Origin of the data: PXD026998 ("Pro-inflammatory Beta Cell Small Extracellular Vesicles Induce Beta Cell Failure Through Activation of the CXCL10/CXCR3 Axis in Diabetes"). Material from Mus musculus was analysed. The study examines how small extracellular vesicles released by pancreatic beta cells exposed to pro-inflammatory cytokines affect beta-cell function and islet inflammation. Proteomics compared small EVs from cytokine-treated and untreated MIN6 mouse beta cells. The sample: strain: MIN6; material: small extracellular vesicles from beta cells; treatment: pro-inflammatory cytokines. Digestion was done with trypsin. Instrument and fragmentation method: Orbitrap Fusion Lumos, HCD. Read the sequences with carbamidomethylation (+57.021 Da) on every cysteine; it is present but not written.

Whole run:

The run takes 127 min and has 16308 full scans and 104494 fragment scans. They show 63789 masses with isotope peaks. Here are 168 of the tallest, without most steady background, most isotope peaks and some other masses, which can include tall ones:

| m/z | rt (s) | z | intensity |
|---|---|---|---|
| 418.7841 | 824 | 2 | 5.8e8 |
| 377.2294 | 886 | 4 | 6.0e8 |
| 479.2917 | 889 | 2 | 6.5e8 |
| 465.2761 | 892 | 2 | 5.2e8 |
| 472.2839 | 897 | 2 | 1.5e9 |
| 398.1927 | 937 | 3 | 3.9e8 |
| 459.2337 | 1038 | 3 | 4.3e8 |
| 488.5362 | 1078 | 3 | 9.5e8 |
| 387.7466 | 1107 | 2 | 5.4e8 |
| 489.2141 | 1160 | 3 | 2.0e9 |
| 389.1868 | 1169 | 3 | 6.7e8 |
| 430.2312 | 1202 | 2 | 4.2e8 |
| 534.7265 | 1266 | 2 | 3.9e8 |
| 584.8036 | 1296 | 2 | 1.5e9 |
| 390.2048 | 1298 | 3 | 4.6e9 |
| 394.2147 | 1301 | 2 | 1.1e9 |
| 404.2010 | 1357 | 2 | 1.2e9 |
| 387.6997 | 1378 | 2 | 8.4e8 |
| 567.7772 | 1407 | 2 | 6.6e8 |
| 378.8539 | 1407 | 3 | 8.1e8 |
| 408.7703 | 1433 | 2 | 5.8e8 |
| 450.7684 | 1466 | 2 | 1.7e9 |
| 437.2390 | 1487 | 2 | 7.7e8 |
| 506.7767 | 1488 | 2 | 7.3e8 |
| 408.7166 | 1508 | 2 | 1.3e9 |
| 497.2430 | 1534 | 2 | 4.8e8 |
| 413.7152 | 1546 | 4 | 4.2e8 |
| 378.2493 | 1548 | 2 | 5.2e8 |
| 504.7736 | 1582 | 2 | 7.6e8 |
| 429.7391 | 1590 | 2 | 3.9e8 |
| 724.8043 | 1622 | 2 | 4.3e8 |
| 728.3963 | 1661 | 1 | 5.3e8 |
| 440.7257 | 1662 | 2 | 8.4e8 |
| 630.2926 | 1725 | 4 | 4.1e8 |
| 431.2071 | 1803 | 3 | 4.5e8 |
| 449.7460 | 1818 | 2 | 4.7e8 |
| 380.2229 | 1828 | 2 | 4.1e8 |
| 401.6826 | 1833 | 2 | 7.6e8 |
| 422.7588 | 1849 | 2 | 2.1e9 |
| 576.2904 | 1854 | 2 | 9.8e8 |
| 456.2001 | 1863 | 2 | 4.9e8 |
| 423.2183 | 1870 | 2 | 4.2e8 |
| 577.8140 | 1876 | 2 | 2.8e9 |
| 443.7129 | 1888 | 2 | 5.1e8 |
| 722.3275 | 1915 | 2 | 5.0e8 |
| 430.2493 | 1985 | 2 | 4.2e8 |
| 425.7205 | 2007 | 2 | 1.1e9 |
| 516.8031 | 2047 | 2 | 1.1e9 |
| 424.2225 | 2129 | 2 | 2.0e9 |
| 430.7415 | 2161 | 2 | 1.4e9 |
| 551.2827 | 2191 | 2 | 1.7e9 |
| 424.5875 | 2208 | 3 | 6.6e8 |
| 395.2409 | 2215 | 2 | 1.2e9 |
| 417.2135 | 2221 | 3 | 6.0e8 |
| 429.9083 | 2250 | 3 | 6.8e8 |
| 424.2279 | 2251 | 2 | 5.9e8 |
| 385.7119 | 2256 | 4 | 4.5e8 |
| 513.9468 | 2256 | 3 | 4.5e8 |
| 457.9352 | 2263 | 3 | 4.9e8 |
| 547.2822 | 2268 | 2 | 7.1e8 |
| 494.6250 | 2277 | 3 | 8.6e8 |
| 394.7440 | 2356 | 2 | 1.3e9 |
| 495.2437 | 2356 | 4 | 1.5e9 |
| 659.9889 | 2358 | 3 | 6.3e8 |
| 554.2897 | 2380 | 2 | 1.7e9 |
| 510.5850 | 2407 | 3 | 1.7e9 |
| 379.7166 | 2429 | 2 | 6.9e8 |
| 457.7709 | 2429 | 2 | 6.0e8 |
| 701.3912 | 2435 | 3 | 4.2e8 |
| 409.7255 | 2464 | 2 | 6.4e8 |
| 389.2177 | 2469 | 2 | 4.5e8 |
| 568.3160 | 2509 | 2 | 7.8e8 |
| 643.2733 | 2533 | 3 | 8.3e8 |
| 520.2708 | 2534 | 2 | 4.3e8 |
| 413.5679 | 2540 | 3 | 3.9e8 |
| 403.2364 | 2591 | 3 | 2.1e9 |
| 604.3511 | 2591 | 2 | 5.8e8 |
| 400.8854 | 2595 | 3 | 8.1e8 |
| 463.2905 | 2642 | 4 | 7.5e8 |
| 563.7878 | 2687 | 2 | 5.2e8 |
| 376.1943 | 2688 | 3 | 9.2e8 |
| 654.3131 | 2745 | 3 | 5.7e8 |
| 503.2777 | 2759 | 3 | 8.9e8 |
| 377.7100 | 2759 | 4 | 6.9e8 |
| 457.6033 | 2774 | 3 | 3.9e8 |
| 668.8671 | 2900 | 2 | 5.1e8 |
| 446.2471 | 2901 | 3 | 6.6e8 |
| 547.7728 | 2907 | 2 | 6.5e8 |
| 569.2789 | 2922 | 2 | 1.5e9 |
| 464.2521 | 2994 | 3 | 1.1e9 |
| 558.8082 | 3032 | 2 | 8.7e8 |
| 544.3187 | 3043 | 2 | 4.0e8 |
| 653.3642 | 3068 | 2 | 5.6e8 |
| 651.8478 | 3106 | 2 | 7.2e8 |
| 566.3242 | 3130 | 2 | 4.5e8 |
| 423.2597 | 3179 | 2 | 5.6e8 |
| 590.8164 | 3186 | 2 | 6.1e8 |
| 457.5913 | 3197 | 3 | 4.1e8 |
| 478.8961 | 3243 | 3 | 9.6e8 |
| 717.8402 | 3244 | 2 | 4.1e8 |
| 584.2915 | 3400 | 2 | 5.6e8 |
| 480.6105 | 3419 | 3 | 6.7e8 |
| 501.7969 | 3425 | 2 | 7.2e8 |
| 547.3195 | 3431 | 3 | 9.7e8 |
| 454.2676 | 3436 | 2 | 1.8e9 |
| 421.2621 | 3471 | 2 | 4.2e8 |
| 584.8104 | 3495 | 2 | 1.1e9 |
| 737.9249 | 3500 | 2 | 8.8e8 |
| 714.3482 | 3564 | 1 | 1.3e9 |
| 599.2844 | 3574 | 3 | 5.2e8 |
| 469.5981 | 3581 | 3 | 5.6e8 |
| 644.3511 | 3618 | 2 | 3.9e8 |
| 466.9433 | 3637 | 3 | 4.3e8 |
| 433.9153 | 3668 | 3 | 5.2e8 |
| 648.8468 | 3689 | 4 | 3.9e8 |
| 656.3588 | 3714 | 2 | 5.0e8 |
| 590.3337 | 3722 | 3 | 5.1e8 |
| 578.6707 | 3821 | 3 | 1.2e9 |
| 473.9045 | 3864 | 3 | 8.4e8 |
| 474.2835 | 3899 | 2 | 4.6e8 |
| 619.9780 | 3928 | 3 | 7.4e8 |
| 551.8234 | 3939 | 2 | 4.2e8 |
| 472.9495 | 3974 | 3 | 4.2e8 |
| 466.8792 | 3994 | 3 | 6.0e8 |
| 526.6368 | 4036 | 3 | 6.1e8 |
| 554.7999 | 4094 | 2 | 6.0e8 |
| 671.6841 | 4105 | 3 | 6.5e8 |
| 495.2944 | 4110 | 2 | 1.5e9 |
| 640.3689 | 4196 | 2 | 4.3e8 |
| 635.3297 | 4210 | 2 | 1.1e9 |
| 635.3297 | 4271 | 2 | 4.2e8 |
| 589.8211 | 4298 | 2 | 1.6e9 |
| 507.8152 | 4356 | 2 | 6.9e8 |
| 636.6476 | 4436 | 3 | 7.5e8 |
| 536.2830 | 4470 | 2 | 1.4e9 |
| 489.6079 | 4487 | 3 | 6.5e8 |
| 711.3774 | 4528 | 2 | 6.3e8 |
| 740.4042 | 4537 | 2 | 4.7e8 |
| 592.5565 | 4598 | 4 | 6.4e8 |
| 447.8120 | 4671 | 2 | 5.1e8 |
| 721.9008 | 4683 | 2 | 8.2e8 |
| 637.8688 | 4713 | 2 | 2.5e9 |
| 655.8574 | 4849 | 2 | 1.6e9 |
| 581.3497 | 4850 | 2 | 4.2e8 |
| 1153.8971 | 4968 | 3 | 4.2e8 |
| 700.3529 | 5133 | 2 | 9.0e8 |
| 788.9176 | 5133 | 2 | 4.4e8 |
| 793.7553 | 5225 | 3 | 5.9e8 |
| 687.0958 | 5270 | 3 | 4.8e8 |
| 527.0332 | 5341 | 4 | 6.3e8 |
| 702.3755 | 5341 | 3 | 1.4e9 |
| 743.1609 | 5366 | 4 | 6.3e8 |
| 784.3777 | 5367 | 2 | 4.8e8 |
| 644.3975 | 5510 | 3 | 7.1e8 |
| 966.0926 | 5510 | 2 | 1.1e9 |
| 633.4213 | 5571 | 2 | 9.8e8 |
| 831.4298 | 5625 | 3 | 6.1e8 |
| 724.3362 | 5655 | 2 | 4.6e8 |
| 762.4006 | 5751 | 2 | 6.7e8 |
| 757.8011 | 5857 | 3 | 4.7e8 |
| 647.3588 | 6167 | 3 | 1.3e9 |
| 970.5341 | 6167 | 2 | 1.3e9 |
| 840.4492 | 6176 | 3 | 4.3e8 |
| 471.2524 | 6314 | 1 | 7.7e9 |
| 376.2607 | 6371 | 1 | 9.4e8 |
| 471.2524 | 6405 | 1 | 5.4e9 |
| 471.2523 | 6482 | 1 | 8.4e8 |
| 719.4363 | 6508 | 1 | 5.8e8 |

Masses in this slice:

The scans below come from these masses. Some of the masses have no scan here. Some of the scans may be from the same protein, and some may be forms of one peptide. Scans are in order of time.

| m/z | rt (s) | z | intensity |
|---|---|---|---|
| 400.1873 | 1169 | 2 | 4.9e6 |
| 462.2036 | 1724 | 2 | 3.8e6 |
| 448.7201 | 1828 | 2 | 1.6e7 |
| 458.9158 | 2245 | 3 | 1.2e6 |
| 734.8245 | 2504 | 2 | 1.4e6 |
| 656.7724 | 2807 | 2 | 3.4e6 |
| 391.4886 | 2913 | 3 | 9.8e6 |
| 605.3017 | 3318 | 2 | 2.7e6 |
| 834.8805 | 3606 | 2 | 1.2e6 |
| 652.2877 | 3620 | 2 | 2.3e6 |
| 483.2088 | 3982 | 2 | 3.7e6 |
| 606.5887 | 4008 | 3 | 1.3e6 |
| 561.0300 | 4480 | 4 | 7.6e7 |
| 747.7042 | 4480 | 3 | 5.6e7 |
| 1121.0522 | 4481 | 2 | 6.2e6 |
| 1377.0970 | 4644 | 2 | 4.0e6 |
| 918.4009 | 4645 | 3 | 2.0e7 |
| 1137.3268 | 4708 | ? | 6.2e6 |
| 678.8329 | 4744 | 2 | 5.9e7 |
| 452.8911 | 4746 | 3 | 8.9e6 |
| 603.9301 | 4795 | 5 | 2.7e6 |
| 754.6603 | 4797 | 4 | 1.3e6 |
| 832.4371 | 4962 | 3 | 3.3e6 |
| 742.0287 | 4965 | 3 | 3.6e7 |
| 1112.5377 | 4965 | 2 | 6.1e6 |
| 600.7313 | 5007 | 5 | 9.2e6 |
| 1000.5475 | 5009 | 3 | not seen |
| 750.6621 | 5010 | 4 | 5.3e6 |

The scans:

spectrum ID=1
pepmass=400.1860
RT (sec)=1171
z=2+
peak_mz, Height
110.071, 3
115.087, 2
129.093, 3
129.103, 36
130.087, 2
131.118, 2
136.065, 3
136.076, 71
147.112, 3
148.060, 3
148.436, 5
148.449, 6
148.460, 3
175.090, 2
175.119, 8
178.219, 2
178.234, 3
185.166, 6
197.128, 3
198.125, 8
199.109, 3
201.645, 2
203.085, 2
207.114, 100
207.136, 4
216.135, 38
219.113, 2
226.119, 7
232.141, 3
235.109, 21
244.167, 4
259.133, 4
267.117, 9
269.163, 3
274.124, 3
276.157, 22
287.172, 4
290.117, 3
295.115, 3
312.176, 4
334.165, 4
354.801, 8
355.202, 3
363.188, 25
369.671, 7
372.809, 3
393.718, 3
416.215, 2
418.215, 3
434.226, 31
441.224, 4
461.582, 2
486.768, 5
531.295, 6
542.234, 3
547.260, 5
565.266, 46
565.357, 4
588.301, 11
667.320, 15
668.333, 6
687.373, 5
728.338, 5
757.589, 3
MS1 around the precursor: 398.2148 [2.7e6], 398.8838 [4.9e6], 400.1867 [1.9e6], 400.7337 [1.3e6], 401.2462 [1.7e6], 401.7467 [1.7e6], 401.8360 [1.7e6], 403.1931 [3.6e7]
Peptide matches:
  AYMASKE | 99%
Protein: Glyceraldehyde-3-phosphate dehydrogenase (Gapdh, P16858)
Ions assigned:
  148.060 y1
  276.157 y2
  363.188 y3
  434.226 y4
  565.266 y5
  728.338 y6
  235.109 b2
  259.133 y2-NH3
  416.215 y4-H2O
  547.260 y5-H2O
  207.114 a2
  175.090 internal MA-CO
  198.125 internal SK-H2O
  203.085 internal MA
  216.135 internal SK
  267.117 internal YM-CO
  269.163 internal ASK-H2O
  287.172 internal ASK
  290.117 internal MAS
  295.115 internal YM
  418.215 internal MASK
  136.076 imm(Y)

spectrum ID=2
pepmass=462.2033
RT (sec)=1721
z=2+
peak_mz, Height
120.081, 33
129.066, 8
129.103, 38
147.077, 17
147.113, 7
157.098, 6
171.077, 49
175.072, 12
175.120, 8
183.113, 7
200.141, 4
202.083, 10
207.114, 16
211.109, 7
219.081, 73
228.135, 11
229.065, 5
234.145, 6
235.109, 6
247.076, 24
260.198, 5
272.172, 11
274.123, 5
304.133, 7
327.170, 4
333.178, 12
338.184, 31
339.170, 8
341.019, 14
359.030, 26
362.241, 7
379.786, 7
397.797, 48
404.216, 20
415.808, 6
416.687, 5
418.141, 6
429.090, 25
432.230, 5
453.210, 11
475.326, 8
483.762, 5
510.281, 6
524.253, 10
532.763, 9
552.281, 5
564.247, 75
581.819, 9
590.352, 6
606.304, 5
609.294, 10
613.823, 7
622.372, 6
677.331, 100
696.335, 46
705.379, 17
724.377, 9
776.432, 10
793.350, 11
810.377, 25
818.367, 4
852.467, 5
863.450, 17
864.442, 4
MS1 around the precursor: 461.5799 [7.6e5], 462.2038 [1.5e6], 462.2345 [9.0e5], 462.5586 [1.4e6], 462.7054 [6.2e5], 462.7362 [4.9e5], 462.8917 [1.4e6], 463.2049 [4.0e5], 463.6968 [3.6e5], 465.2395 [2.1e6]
Peptide matches:
  DMICAGEK | 99%
Ions assigned:
  147.113 y1
  333.178 y3
  404.216 y4
  564.247 y5
  677.331 y6
  339.170 y6++
  247.076 b2
  129.103 y1-H2O
  229.065 b2-H2O
  219.081 a2
  418.141 internal CAGE
Apparently also in the isolation window: GVM[+15.9949]INKDVTHPR [z=3] - b2 157.098, y1 175.120, y2 272.172, b3 304.133, y4 510.281, y6 724.377, y7 852.467

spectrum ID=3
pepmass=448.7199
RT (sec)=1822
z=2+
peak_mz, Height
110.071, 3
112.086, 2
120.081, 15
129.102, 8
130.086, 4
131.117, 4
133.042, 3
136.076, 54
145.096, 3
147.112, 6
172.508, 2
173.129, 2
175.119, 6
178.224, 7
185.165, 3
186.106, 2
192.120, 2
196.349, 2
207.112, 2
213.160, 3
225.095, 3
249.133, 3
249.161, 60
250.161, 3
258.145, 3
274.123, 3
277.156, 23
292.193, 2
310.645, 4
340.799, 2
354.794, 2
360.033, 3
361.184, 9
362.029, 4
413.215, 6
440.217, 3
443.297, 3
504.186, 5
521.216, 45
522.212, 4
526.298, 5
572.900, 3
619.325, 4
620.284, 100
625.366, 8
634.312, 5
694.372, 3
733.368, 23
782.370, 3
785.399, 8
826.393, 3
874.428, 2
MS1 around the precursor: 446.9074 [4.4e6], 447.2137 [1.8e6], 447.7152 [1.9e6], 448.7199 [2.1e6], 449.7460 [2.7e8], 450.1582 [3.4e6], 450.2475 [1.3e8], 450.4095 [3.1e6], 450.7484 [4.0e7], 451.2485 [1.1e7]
Peptide matches:
  YLVCGER | 98%
Protein: Insulin-2 (Ins2, P01326) (or a close relative)
Ions assigned:
  175.119 y1
  361.184 y3
  521.216 y4
  620.284 y5
  310.645 y5++
  733.368 y6
  277.156 b2
  504.186 y4-NH3
  249.161 a2
  185.165 internal LV-CO
  213.160 internal LV
  112.086 imm(R-NH3)
  133.042 imm(C(cam))
  136.076 imm(Y)

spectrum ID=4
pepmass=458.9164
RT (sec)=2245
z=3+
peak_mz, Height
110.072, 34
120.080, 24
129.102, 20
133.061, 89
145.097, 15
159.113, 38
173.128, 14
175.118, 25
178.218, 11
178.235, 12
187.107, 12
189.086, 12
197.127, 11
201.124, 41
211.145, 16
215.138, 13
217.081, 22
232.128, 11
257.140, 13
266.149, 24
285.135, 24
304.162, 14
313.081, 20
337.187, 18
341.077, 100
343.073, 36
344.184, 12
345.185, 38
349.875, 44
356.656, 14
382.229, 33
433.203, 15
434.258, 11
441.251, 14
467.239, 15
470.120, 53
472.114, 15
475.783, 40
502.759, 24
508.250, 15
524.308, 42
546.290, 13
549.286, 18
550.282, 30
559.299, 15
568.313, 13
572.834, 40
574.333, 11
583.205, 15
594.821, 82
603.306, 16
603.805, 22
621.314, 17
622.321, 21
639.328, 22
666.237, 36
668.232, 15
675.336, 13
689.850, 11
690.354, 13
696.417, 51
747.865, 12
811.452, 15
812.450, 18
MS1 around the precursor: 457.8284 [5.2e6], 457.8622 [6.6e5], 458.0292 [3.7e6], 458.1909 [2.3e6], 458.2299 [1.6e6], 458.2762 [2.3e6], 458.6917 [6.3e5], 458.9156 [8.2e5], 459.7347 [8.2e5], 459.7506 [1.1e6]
Peptide matches: unassigned

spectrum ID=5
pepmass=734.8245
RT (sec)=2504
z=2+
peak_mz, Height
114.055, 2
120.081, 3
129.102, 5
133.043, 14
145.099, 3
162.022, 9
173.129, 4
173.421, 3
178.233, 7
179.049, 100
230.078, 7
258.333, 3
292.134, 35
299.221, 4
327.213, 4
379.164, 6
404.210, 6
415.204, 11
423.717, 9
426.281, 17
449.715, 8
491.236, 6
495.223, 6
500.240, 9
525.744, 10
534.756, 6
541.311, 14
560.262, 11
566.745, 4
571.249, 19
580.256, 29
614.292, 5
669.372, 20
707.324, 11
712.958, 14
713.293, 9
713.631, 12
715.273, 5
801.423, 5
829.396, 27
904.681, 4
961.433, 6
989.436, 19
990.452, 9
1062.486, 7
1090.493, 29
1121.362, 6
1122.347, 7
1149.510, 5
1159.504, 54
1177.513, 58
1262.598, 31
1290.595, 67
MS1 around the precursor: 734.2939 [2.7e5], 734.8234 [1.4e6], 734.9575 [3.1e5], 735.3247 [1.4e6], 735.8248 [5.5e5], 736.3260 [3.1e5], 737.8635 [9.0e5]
Peptide matches:
  RGIVDQCCTSIC | 99%
Protein: Insulin-2 (Ins2, P01326) (or a close relative)
Ions assigned:
  179.049 y1
  292.134 y2
  379.164 y3
  327.213 b3
  426.281 b4
  541.311 b5
  669.372 b6
  829.396 b7
  415.204 b7++
  989.436 b8
  495.223 b8++
  1090.493 b9
  1177.513 b10
  1290.595 b11
  1159.504 b10-H2O
  580.256 b10-H2O++
  299.221 a3
  961.433 a8
  1062.486 a9
  1149.510 a10
  1262.598 a11
  133.043 imm(C(cam))

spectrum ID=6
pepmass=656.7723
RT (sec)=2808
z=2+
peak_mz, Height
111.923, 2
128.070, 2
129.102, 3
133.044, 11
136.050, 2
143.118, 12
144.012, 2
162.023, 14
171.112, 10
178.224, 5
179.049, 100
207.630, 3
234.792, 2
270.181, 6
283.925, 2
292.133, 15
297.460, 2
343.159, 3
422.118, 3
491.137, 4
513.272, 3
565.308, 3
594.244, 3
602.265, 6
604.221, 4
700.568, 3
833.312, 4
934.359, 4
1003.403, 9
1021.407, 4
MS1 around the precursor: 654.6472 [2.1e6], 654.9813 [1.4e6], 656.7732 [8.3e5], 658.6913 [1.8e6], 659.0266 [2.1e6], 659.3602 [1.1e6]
Against scan 5, the neutral mass is about 156.10 Da lighter. Recurring here: scan 5's y1 and y2. Moved by the same mass: that scan's b3 to 171.112 (b2 here), b4 to 270.181 (b3 here), b6 to 513.272 (b5 here), b10 to 1021.407 (b9 here).
Peptide matches:
  GIVDQCCTSIC | 99%
Protein: Insulin-2 (Ins2, P01326) (or a close relative)
Ions assigned:
  179.049 y1
  292.133 y2
  171.112 b2
  270.181 b3
  513.272 b5
  833.312 b7
  934.359 b8
  1021.407 b9
  1003.403 b9-H2O
  143.118 a2
  343.159 internal VDQ
  422.118 internal CCT
  133.044 imm(C(cam))

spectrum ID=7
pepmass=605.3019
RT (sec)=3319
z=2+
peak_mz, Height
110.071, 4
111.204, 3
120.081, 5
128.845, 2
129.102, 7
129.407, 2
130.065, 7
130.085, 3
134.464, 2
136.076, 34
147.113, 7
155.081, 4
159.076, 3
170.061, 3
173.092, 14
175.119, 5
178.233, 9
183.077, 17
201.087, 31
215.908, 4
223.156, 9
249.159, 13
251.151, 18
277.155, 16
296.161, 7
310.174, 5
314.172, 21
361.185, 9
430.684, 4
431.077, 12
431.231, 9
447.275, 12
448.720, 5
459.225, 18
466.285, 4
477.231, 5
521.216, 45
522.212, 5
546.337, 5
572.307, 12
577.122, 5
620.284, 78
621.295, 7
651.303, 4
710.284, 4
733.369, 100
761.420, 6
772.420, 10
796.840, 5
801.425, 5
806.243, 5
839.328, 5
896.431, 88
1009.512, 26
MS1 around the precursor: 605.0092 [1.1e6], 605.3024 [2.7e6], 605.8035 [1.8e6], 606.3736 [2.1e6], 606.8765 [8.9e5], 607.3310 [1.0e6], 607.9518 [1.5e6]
Relative to scan 3, this peptide measures about 313.16 Da heavier. The peaks in common include that scan's y1, y3, y4, y5 and y6.
Peptide matches:
  EALYLVCGER | 99%
Protein: Insulin-2 (Ins2, P01326) (or a close relative)
Ions assigned:
  175.119 y1
  361.185 y3
  521.216 y4
  620.284 y5
  733.369 y6
  896.431 y7
  448.720 y7++
  1009.512 y8
  201.087 b2
  314.172 b3
  477.231 b4
  183.077 b2-H2O
  296.161 b3-H2O
  459.225 b4-H2O
  572.307 b5-H2O
  173.092 a2
  249.159 internal LY-CO
  277.155 internal LY
  136.076 imm(Y)

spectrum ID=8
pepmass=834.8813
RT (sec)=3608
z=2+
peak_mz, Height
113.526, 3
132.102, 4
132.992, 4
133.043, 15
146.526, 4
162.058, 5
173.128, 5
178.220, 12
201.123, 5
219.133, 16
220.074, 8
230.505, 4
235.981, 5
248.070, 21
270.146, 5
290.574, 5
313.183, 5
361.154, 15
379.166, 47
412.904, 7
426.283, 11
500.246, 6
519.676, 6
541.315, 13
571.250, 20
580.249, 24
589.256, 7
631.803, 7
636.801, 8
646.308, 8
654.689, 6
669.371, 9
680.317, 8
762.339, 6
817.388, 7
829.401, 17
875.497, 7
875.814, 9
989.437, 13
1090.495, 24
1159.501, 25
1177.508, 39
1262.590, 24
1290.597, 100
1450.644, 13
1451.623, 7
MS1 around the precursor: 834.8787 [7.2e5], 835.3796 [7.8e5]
Compared with scan 5, the neutral mass is about 200.11 Da heavier. Shared peaks include scan 5's b4, b5, b6, b7, b8, b9, b10 and b11. Moved by the same mass: that scan's y1 to 379.166 (y3 here).
Peptide matches:
  RGIVDQCCTSICSL | 99%
Protein: Insulin-2 (Ins2, P01326) (or a close relative)
Ions assigned:
  132.102 y1
  219.133 y2
  379.166 y3
  680.317 y6
  426.283 b4
  541.315 b5
  669.371 b6
  829.401 b7
  989.437 b8
  1090.495 b9
  1177.508 b10
  589.256 b10++
  1290.597 b11
  1450.644 b12
  201.123 y2-H2O
  361.154 y3-H2O
  1159.501 b10-H2O
  580.249 b10-H2O++
  636.801 b11-H2O++
  220.074 internal CS-CO
  248.070 internal CS
  133.043 imm(C(cam))

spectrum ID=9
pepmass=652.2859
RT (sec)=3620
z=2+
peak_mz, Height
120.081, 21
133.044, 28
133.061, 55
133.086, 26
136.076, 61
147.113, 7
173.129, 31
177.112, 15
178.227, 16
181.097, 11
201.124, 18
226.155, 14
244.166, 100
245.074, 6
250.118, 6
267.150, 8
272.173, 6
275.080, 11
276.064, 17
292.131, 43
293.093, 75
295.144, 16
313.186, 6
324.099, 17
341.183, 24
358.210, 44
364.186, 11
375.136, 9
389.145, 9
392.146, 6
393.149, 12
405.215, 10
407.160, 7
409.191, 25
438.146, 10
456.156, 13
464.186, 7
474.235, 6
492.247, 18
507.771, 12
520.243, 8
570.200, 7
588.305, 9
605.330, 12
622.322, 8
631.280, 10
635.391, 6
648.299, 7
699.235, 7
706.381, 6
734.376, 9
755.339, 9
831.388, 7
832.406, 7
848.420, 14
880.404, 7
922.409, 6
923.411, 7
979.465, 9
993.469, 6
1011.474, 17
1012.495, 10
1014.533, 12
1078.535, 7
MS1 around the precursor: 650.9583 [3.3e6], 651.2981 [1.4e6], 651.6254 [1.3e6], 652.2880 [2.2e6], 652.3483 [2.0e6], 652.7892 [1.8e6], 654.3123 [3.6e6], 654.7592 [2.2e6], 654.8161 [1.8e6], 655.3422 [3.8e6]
Peptide matches:
  SLYQLENYCN | 99%
Protein: Insulin-2 (Ins2, P01326) (or a close relative)
Ions assigned:
  133.061 y1
  293.093 y2
  456.156 y3
  570.200 y4
  699.235 y5
  201.124 b2
  364.186 b3
  492.247 b4
  605.330 b5
  734.376 b6
  848.420 b7
  1011.474 b8
  275.080 y2-H2O
  276.064 y2-NH3
  438.146 y3-H2O
  474.235 b4-H2O
  588.305 b5-NH3
  831.388 b7-NH3
  993.469 b8-H2O
  173.129 a2
  706.381 a6
  389.145 internal ENY-H2O
  405.215 internal LYQ
  407.160 internal ENY
  520.243 internal LENY
  133.044 imm(C(cam))
  136.076 imm(Y)

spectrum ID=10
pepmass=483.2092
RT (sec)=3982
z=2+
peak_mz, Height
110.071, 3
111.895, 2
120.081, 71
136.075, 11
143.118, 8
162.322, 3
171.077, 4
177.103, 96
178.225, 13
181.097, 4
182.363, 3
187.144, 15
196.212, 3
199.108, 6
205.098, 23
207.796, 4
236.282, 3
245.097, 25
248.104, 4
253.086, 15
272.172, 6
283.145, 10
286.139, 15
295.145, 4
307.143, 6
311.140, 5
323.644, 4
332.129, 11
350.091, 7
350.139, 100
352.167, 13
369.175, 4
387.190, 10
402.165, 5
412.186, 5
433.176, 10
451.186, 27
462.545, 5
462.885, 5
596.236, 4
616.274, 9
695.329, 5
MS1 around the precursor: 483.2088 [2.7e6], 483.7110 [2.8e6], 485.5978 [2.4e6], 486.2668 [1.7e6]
Peptide matches:
  GFFYTPM[+15.9949]S | 99%
Protein: Insulin-2 (Ins2, P01326)
Ions assigned:
  253.086 y2
  350.139 y3
  451.186 y4
  205.098 b2
  352.167 b3
  616.274 b5
  286.139 y3-CH4SO
  332.129 y3-H2O
  387.190 y4-CH4SO
  433.176 y4-H2O
  596.236 y5-H2O
  177.103 a2
  181.097 internal TP-H2O
  199.108 internal TP
  245.097 internal PM[+15.9949]
  283.145 internal FY-CO
  295.145 internal FF
  311.140 internal FY
  412.186 internal FYT
  120.081 imm(F)
  136.075 imm(Y)

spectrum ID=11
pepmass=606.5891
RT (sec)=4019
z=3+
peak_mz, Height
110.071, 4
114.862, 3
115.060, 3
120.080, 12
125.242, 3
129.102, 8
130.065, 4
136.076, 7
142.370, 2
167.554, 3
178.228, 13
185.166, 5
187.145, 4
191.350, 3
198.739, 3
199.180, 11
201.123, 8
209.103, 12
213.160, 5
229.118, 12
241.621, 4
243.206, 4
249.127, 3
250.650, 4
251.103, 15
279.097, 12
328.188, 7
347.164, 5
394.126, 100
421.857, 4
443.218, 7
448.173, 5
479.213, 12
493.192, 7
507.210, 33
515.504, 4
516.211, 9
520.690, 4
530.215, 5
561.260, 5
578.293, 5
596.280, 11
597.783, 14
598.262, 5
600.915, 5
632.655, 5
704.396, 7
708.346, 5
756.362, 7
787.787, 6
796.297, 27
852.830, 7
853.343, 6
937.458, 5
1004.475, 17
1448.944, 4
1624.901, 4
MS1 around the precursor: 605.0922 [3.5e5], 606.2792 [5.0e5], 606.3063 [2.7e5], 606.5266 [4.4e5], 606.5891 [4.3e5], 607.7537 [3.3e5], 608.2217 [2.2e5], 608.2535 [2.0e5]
Peptide matches:
  LISWYDNEYGYSNR plus a calcium ion in place of two protons (+37.947 Da), site not determined | 40%
  none of these | 60%
Protein: Glyceraldehyde-3-phosphate dehydrogenase (Gapdh, P16858), if the peptide is right
Ions assigned:
  596.280 y5
  520.690 y8++
  796.297 y12++
  852.830 y13++
  787.787 y12-NH3++
  199.180 a2
  600.915 parent-NH3+++
  136.076 imm(Y)

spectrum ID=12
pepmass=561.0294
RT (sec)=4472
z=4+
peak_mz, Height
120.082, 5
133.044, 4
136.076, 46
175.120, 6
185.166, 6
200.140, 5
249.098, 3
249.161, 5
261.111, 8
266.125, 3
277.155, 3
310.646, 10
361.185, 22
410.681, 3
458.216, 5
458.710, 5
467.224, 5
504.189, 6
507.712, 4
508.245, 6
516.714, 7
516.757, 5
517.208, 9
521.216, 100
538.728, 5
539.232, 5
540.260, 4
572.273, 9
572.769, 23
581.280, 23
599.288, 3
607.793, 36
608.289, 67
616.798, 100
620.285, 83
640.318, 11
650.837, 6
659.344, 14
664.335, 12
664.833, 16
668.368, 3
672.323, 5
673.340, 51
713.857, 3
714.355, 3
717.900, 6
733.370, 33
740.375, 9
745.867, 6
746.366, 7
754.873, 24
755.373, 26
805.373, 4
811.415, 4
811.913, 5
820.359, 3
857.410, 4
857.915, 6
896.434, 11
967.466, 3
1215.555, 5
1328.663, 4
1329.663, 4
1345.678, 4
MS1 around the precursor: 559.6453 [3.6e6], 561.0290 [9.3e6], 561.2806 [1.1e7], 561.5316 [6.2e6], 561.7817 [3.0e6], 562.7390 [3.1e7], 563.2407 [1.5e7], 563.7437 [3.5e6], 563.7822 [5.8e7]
Against scan 7, the neutral mass is about 1031.50 Da heavier. Recurring here: scan 7's y1, y3, y4, y5, y6 and y7. Shifted by that mass: that scan's b3 to 1345.678 (b12 here).
Peptide matches:
  QHLCGSHLVEALYLVCGER | 99%
Protein: Insulin-2 (Ins2, P01326)
Ions assigned:
  175.120 y1
  361.185 y3
  521.216 y4
  261.111 y4++
  620.285 y5
  310.646 y5++
  733.370 y6
  896.434 y7
  266.125 b2
  820.359 b7
  410.681 b7++
  467.224 b8++
  516.757 b9++
  581.280 b10++
  616.798 b11++
  1345.678 b12
  673.340 b12++
  754.873 b13++
  811.415 b14++
  504.189 y4-NH3
  249.098 b2-NH3
  458.216 b8-H2O++
  458.710 b8-NH3++
  508.245 b9-NH3++
  572.273 b10-H2O++
  572.769 b10-NH3++
  1215.555 b11-NH3
  607.793 b11-H2O++
  608.289 b11-NH3++
  664.335 b12-H2O++
  664.833 b12-NH3++
  745.867 b13-H2O++
  746.366 b13-NH3++
  249.161 internal LY-CO
  277.155 internal LY
  133.044 imm(C(cam))
  136.076 imm(Y)
  755.373 b13++ isotope
  811.913 b14++ isotope

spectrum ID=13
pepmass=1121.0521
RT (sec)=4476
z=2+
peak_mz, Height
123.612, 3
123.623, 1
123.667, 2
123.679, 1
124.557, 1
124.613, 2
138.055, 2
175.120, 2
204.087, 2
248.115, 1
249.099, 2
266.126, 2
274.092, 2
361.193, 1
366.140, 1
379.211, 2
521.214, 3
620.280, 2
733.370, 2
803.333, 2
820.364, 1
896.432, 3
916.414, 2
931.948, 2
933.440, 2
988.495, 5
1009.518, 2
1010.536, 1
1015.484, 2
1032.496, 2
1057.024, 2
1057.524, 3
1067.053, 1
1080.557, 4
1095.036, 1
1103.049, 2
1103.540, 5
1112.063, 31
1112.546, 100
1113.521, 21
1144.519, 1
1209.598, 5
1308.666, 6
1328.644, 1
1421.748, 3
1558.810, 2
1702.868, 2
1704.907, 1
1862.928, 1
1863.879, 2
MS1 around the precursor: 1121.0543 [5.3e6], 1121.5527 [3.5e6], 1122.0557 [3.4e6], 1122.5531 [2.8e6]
Same neutral mass as scan 12, in a different charge state and at about the same time. Recurring here: that scan's b2, y1, y4, y5, y6 and y7.
Peptide matches:
  QHLCGSHLVEALYLVCGER | 99%
Protein: Insulin-2 (Ins2, P01326)
Ions assigned:
  175.120 y1
  521.214 y4
  620.280 y5
  733.370 y6
  896.432 y7
  1009.518 y8
  1080.557 y9
  1209.598 y10
  1308.666 y11
  1421.748 y12
  1558.810 y13
  1702.868 y15
  931.948 y16++
  988.495 y17++
  1057.024 y18++
  266.126 b2
  379.211 b3
  933.440 b8
  248.115 b2-H2O
  249.099 b2-NH3
  803.333 b7-NH3
  916.414 b8-NH3
  1015.484 b9-NH3
  1144.519 b10-NH3
  1328.644 b12-NH3
  1112.546 parent-NH3++
  1057.524 y18++ isotope

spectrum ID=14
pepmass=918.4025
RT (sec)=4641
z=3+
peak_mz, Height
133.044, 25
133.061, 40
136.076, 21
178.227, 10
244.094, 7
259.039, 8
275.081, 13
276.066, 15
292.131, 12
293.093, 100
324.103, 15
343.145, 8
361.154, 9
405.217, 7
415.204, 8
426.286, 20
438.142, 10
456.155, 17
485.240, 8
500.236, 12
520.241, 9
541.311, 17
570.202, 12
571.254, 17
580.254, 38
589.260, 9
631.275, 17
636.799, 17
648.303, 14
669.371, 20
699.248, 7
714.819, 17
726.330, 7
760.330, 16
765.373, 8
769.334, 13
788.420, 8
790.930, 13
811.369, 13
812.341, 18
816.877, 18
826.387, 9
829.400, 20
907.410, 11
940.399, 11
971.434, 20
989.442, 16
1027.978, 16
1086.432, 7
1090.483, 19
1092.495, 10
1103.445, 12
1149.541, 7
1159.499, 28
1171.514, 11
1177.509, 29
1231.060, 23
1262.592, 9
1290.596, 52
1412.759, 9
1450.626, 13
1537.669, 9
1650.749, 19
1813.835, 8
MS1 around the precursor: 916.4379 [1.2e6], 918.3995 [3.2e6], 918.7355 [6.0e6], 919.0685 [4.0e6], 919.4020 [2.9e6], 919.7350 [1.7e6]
Compared with scan 8, the neutral mass is about 1084.44 Da heavier. Recurring here: that scan's b6, b7, b8, b9, b10, b10++, b11 and b12.
Peptide matches:
  RGIVDQCCTSICSLYQLENYCN | 99%
Protein: Insulin-2 (Ins2, P01326) (or a close relative)
Ions assigned:
  133.061 y1
  293.093 y2
  456.155 y3
  570.202 y4
  699.248 y5
  940.399 y7
  1103.445 y8
  426.286 b4
  541.311 b5
  669.371 b6
  829.400 b7
  415.204 b7++
  989.442 b8
  1090.483 b9
  1177.509 b10
  589.260 b10++
  1290.596 b11
  1450.626 b12
  1537.669 b13
  769.334 b13++
  1650.749 b14
  1813.835 b15
  907.410 b15++
  971.434 b16++
  1027.978 b17++
  1092.495 b18++
  1149.541 b19++
  1231.060 b20++
  275.081 y2-H2O
  276.066 y2-NH3
  438.142 y3-H2O
  1086.432 y8-NH3
  1159.499 b10-H2O
  580.254 b10-H2O++
  636.799 b11-H2O++
  760.330 b13-H2O++
  816.877 b14-H2O++
  244.094 internal DQ
  292.131 internal YQ
  324.103 internal YC
  343.145 internal SIC-H2O
  361.154 internal SIC
  405.217 internal LYQ
  485.240 internal QLEN
  520.241 internal LENY
  133.044 imm(C(cam))
  136.076 imm(Y)

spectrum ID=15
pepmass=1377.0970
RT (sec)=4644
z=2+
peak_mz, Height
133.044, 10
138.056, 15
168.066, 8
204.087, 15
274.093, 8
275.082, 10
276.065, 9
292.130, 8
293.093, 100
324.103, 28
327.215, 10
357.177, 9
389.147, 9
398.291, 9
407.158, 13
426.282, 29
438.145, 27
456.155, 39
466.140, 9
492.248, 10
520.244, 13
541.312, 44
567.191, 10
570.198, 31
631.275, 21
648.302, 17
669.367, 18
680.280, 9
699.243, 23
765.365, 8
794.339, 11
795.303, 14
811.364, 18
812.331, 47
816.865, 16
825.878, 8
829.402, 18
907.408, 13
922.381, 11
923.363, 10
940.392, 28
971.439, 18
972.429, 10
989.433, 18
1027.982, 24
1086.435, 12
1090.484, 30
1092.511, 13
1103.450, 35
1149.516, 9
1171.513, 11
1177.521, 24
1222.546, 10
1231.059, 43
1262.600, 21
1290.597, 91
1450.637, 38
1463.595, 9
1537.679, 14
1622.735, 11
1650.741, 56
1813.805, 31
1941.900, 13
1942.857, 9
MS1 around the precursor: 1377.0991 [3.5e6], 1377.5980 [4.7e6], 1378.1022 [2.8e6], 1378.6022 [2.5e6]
Same neutral mass as scan 14, in a different charge state and at about the same time. Shared peaks include scan 14's b19++, b20++, y2, y3, y4, y5, y7 and y8.
Peptide matches:
  RGIVDQCCTSICSLYQLENYCN | 99%
Protein: Insulin-2 (Ins2, P01326) (or a close relative)
Ions assigned:
  293.093 y2
  456.155 y3
  570.198 y4
  699.243 y5
  812.331 y6
  940.392 y7
  1103.450 y8
  1463.595 y11
  327.215 b3
  426.282 b4
  541.312 b5
  669.367 b6
  829.402 b7
  989.433 b8
  1090.484 b9
  1177.521 b10
  1290.597 b11
  1450.637 b12
  1537.679 b13
  1650.741 b14
  825.878 b14++
  1813.805 b15
  907.408 b15++
  1941.900 b16
  971.439 b16++
  1027.982 b17++
  1092.511 b18++
  1149.516 b19++
  1231.059 b20++
  275.082 y2-H2O
  276.065 y2-NH3
  438.145 y3-H2O
  795.303 y6-NH3
  922.381 y7-H2O
  923.363 y7-NH3
  1086.435 y8-NH3
  816.865 b14-H2O++
  1222.546 b20-NH3++
  398.291 a4
  1262.600 a11
  292.130 internal YQ
  324.103 internal YC
  357.177 internal LEN
  389.147 internal ENY-H2O
  407.158 internal ENY
  492.248 internal SLYQ
  520.244 internal LENY
  567.191 internal ENYC
  133.044 imm(C(cam))

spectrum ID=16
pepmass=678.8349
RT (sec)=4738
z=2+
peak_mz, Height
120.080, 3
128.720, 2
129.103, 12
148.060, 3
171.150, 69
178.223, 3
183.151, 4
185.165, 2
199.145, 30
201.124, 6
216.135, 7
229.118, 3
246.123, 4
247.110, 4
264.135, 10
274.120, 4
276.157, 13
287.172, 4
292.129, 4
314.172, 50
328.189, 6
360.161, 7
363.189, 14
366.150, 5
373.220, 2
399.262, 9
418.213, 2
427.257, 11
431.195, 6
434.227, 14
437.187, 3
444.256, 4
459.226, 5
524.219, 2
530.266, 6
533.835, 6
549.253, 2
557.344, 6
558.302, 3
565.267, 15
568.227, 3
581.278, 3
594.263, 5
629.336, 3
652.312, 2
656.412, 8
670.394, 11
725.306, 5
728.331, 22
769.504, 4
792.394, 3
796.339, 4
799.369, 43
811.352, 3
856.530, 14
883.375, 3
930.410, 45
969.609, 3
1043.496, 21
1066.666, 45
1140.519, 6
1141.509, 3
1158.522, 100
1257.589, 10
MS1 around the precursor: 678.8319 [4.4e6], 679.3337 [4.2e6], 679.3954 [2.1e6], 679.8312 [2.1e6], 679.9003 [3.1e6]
Compared with scan 1, this peptide measures about 557.30 Da heavier. Shared peaks include scan 1's y1, y2, y3, y4, y5 and y6. Shifted by that mass: scan 1's b2 to 792.394 (b7 here).
Peptide matches:
  VVDLMAYMASKE | 99%
Protein: Glyceraldehyde-3-phosphate dehydrogenase (Gapdh, P16858)
Ions assigned:
  148.060 y1
  276.157 y2
  363.189 y3
  434.227 y4
  565.267 y5
  728.331 y6
  799.369 y7
  930.410 y8
  1043.496 y9
  1158.522 y10
  1257.589 y11
  199.145 b2
  314.172 b3
  427.257 b4
  558.302 b5
  629.336 b6
  792.394 b7
  1140.519 y10-H2O
  171.150 a2
  399.262 a4
  201.124 internal DL-CO
  216.135 internal SK
  229.118 internal DL
  287.172 internal ASK
  328.189 internal VDL
  360.161 internal DLM
  366.150 internal MAY
  418.213 internal MASK
  431.195 internal DLMA
  437.187 internal AYMA
  459.226 internal VDLM
Apparently also in the isolation window: QYPISLVLAPTR [z=2] - b2 292.129, y3 373.220, y4 444.256, y5 557.344, y6 656.412, y8 856.530, y9 969.609, y10 1066.666

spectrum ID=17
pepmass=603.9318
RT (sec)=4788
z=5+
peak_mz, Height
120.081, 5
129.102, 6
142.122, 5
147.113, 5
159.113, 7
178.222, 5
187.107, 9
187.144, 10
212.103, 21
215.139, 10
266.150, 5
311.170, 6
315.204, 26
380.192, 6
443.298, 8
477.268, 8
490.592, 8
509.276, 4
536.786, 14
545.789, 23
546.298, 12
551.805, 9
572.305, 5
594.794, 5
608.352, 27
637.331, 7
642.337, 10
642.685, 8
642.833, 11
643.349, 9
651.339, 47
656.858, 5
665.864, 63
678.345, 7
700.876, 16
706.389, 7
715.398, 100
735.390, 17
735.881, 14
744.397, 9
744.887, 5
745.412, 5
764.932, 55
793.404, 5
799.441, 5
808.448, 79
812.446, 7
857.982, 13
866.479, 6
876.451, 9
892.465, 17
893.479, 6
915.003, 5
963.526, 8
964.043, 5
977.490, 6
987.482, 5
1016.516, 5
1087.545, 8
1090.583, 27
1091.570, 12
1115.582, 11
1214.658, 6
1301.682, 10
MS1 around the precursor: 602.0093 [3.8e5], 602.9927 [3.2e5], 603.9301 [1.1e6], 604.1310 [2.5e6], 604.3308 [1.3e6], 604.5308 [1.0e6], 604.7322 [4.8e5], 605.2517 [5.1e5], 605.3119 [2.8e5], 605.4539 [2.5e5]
Peptide matches:
  LTGM[+15.9949]AFRVPTPNVSVVDLTCRLEKPAK | 99%
Protein: Glyceraldehyde-3-phosphate dehydrogenase (Gapdh, P16858)
Ions assigned:
  147.113 y1
  315.204 y3
  443.298 y4
  551.805 y9++
  608.352 y10++
  665.864 y11++
  715.398 y12++
  477.268 y12+++
  764.932 y13++
  808.448 y14++
  857.982 y15++
  915.003 y16++
  963.526 y17++
  642.685 y17+++
  866.479 y23+++
  215.139 b2
  793.404 b7
  892.465 b8
  1090.583 b10
  545.789 b10++
  1301.682 b12
  651.339 b12++
  700.876 b13++
  744.397 b14++
  129.102 y1-H2O
  656.858 y11-H2O++
  706.389 y12-H2O++
  799.441 y14-H2O++
  536.786 b10-H2O++
  642.337 b12-H2O++
  642.833 b12-NH3++
  735.390 b14-H2O++
  735.881 b14-NH3++
  187.144 a2
  159.113 internal VS-CO
  187.107 internal VS
  212.103 internal PN
  311.170 internal PNV
  509.276 internal PTPNV
  120.081 imm(F)

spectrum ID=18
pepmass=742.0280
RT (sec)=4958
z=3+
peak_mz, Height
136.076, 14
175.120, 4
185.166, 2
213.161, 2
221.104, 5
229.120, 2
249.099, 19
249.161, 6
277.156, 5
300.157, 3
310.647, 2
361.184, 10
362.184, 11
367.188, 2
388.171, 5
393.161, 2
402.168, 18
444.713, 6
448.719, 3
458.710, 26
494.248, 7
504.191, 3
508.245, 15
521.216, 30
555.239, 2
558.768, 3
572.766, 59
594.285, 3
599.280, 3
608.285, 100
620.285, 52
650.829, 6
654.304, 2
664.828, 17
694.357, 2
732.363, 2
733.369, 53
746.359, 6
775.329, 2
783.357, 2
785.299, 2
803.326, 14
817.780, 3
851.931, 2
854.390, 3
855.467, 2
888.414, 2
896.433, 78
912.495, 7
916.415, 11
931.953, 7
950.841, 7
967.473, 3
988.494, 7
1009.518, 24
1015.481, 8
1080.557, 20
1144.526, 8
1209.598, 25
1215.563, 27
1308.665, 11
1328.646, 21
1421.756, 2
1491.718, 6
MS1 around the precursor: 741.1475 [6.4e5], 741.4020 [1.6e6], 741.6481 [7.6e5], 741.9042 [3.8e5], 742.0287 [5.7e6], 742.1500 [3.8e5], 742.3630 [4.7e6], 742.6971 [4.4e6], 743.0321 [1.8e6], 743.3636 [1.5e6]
Relative to scan 12, the neutral mass is about 17.03 Da lighter. Shared peaks include scan 12's y1, y3, y4, y5, y5++, y6 and y7. Moved by the same mass, divided by the ion's charge: that scan's b2 to 249.099, b7 to 803.326, b7++ to 402.168, b8++ to 458.710, b9++ to 508.245.
Peptide matches:
  [-17.0265]-QHLCGSHLVEALYLVCGER | 99%
Protein: Insulin-2 (Ins2, P01326)
Ions assigned:
  175.120 y1
  361.184 y3
  521.216 y4
  620.285 y5
  310.647 y5++
  733.369 y6
  367.188 y6++
  896.433 y7
  448.719 y7++
  1009.518 y8
  1080.557 y9
  1209.598 y10
  1308.665 y11
  1421.756 y12
  851.931 y15++
  931.953 y16++
  988.494 y17++
  249.099 b2
  362.184 b3
  803.326 b7
  402.168 b7++
  916.415 b8
  458.710 b8++
  1015.481 b9
  508.245 b9++
  1144.526 b10
  572.766 b10++
  1215.563 b11
  608.285 b11++
  1328.646 b12
  664.828 b12++
  1491.718 b13
  746.359 b13++
  504.191 y4-NH3
  393.161 b7-H2O++
  599.280 b11-H2O++
  221.104 a2
  775.329 a7
  888.414 a8
  185.166 internal LV-CO
  213.161 internal LV
  229.120 internal VE
  249.161 internal LY-CO
  277.156 internal LY
  300.157 internal VEA
  136.076 imm(Y)

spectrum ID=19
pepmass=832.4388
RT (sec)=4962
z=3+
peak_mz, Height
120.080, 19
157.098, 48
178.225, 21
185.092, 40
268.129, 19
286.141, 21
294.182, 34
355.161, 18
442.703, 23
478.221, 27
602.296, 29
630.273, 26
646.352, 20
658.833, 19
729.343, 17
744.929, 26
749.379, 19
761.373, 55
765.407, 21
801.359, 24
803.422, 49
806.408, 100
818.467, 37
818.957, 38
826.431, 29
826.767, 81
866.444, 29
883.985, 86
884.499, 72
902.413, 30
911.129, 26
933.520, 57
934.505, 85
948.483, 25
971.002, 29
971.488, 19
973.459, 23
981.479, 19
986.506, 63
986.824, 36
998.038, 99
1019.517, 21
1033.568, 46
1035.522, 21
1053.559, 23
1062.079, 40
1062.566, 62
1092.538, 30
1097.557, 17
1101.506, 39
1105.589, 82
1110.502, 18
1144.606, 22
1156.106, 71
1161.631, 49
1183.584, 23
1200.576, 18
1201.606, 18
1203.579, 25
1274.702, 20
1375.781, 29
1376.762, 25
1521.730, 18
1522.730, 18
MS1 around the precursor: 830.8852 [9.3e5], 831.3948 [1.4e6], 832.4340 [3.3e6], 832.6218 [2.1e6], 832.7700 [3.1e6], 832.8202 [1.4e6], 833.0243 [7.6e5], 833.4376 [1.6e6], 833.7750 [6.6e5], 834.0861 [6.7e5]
Peptide matches:
  SPTSQEVMFLTIQVKGPTQEFK | 99%
Ions assigned:
  294.182 y2
  749.379 y6
  806.408 y7
  934.505 y8
  1033.568 y9
  1161.631 y10
  1274.702 y11
  1375.781 y12
  744.929 y13++
  818.467 y14++
  883.985 y15++
  933.520 y16++
  998.038 y17++
  1062.079 y18++
  1105.589 y19++
  1156.106 y20++
  803.422 y21+++
  185.092 b2
  286.141 b3
  630.273 b6
  729.343 b7
  1144.606 y10-NH3
  1053.559 y18-NH3++
  268.129 b3-H2O
  355.161 b4-H2O
  1203.579 b11-H2O
  157.098 a2
  826.431 parent-H2O+++
  826.767 parent-NH3+++
  120.080 imm(F)

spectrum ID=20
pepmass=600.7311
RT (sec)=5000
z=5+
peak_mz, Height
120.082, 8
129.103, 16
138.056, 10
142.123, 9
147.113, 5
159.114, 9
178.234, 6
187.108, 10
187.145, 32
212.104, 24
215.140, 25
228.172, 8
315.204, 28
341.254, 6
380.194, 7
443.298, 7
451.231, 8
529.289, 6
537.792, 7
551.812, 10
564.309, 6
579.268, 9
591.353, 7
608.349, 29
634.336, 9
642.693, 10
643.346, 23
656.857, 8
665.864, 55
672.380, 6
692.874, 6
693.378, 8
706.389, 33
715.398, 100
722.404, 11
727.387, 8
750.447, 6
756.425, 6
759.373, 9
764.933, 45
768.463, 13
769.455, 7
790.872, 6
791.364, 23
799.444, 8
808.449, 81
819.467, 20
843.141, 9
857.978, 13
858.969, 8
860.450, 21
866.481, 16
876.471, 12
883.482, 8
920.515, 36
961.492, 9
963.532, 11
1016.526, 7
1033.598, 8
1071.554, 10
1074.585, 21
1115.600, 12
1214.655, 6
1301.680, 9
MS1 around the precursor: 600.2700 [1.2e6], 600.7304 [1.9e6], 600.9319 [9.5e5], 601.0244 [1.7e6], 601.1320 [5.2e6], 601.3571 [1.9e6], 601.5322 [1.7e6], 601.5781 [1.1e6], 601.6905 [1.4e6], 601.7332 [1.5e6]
Against scan 17, this peptide measures about 16.00 Da lighter. Recurring here: that scan's y11++, y12++, y13++, y14++, y15++, y17++, y17+++ and y23+++. Shifted by that mass, divided by the ion's charge: scan 17's b8 to 876.471, b10 to 1074.585, b10++ to 537.792, b12++ to 643.346, b13++ to 692.874.
Peptide matches:
  LTGMAFRVPTPNVSVVDLTCRLEKPAK | 99%
Protein: Glyceraldehyde-3-phosphate dehydrogenase (Gapdh, P16858)
Ions assigned:
  147.113 y1
  315.204 y3
  443.298 y4
  551.812 y9++
  608.349 y10++
  665.864 y11++
  715.398 y12++
  764.933 y13++
  808.449 y14++
  857.978 y15++
  963.532 y17++
  642.693 y17+++
  866.481 y23+++
  215.140 b2
  876.471 b8
  1074.585 b10
  537.792 b10++
  643.346 b12++
  692.874 b13++
  1214.655 b22++
  129.103 y1-H2O
  656.857 y11-H2O++
  706.389 y12-H2O++
  756.425 y13-NH3++
  799.444 y14-H2O++
  529.289 b10-NH3++
  634.336 b12-H2O++
  727.387 b14-H2O++
  1071.554 b20-NH3++
  187.145 a2
  159.114 internal VS-CO
  187.108 internal VS
  212.104 internal PN
  120.082 imm(F)
  693.378 b13++ isotope
Apparently also in the isolation window: VKIPAGTTLTLDMLTVK [z=3] - b2 228.172, b3 341.254, y5 591.353, b8 768.463, y7 819.467, y8 920.515, y9 1033.598

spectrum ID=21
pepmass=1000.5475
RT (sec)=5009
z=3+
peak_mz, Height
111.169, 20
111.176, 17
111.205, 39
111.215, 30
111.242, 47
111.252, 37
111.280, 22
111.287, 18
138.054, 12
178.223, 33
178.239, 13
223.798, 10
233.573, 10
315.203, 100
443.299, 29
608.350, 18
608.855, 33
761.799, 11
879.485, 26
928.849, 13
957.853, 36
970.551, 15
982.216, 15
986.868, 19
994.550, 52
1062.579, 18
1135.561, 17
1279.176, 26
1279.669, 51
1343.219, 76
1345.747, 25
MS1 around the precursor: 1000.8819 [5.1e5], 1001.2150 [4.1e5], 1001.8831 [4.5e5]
The same neutral mass as scan 20, at another charge and at about the same time. The peaks in common include scan 20's y3, y4 and y10++.
Peptide matches:
  LTGMAFRVPTPNVSVVDLTCRLEKPAK | 60%
  none of these | 40%
Protein: Glyceraldehyde-3-phosphate dehydrogenase (Gapdh, P16858), if the peptide is right
Ions assigned:
  315.203 y3
  443.299 y4
  608.350 y10++
  1062.579 y19++
  1279.176 b23++
  1343.219 b24++
  994.550 parent-H2O+++
  1279.669 b23++ isotope

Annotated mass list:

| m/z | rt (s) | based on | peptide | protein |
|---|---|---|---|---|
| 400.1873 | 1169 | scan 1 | AYMASKE | Gapdh |
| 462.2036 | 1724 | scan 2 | DMICAGEK | - |
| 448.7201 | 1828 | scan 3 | YLVCGER | Ins2 (or a close relative) |
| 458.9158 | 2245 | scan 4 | not assigned | - |
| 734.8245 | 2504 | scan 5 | RGIVDQCCTSIC | Ins2 (or a close relative) |
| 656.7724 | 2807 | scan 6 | GIVDQCCTSIC | Ins2 (or a close relative) |
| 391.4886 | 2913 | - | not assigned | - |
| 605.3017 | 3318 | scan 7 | EALYLVCGER | Ins2 (or a close relative) |
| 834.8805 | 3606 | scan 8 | RGIVDQCCTSICSL | Ins2 (or a close relative) |
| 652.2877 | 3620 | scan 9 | SLYQLENYCN | Ins2 (or a close relative) |
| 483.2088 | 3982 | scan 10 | GFFYTPM[+15.9949]S | Ins2 |
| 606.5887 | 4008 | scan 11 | LISWYDNEYGYSNR plus a calcium ion in place of two protons (+37.947 Da), site not determined (only a guess) | Gapdh, if the peptide is right |
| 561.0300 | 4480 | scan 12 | QHLCGSHLVEALYLVCGER | Ins2 |
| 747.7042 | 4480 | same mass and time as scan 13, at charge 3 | QHLCGSHLVEALYLVCGER | Ins2 |
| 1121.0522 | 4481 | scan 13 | QHLCGSHLVEALYLVCGER | Ins2 |
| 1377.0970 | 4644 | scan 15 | RGIVDQCCTSICSLYQLENYCN | Ins2 (or a close relative) |
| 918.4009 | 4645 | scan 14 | RGIVDQCCTSICSLYQLENYCN | Ins2 (or a close relative) |
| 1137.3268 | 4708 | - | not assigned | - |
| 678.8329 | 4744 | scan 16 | VVDLMAYMASKE | Gapdh |
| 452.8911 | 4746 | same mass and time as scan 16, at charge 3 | VVDLMAYMASKE | Gapdh |
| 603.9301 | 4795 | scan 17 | LTGM[+15.9949]AFRVPTPNVSVVDLTCRLEKPAK | Gapdh |
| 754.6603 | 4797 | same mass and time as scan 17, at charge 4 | LTGM[+15.9949]AFRVPTPNVSVVDLTCRLEKPAK | Gapdh |
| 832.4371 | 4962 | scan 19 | SPTSQEVMFLTIQVKGPTQEFK | - |
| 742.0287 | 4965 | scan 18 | [-17.0265]-QHLCGSHLVEALYLVCGER | Ins2 |
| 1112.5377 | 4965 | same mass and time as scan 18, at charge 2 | [-17.0265]-QHLCGSHLVEALYLVCGER | Ins2 |
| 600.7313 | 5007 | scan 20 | LTGMAFRVPTPNVSVVDLTCRLEKPAK | Gapdh |
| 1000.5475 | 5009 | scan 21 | LTGMAFRVPTPNVSVVDLTCRLEKPAK (uncertain) | Gapdh, if the peptide is right |
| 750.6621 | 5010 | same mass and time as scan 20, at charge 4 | LTGMAFRVPTPNVSVVDLTCRLEKPAK | Gapdh |

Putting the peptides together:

- Scans 1, 16, 17 and 20: 3 peptides of Glyceraldehyde-3-phosphate dehydrogenase (Gapdh, P16858). These scans cover residues 226-252 and 322-333 of its 333 residues. Scans 11 and 21 may belong here too.
- Scans 3, 5, 6, 7, 8, 9, 10, 12, 13, 14, 15 and 18: 9 peptides of Insulin-2 (Ins2, P01326). These scans cover residues 28-54 and 89-110 of its 110 residues. 7 of the peptides could also come from a close relative.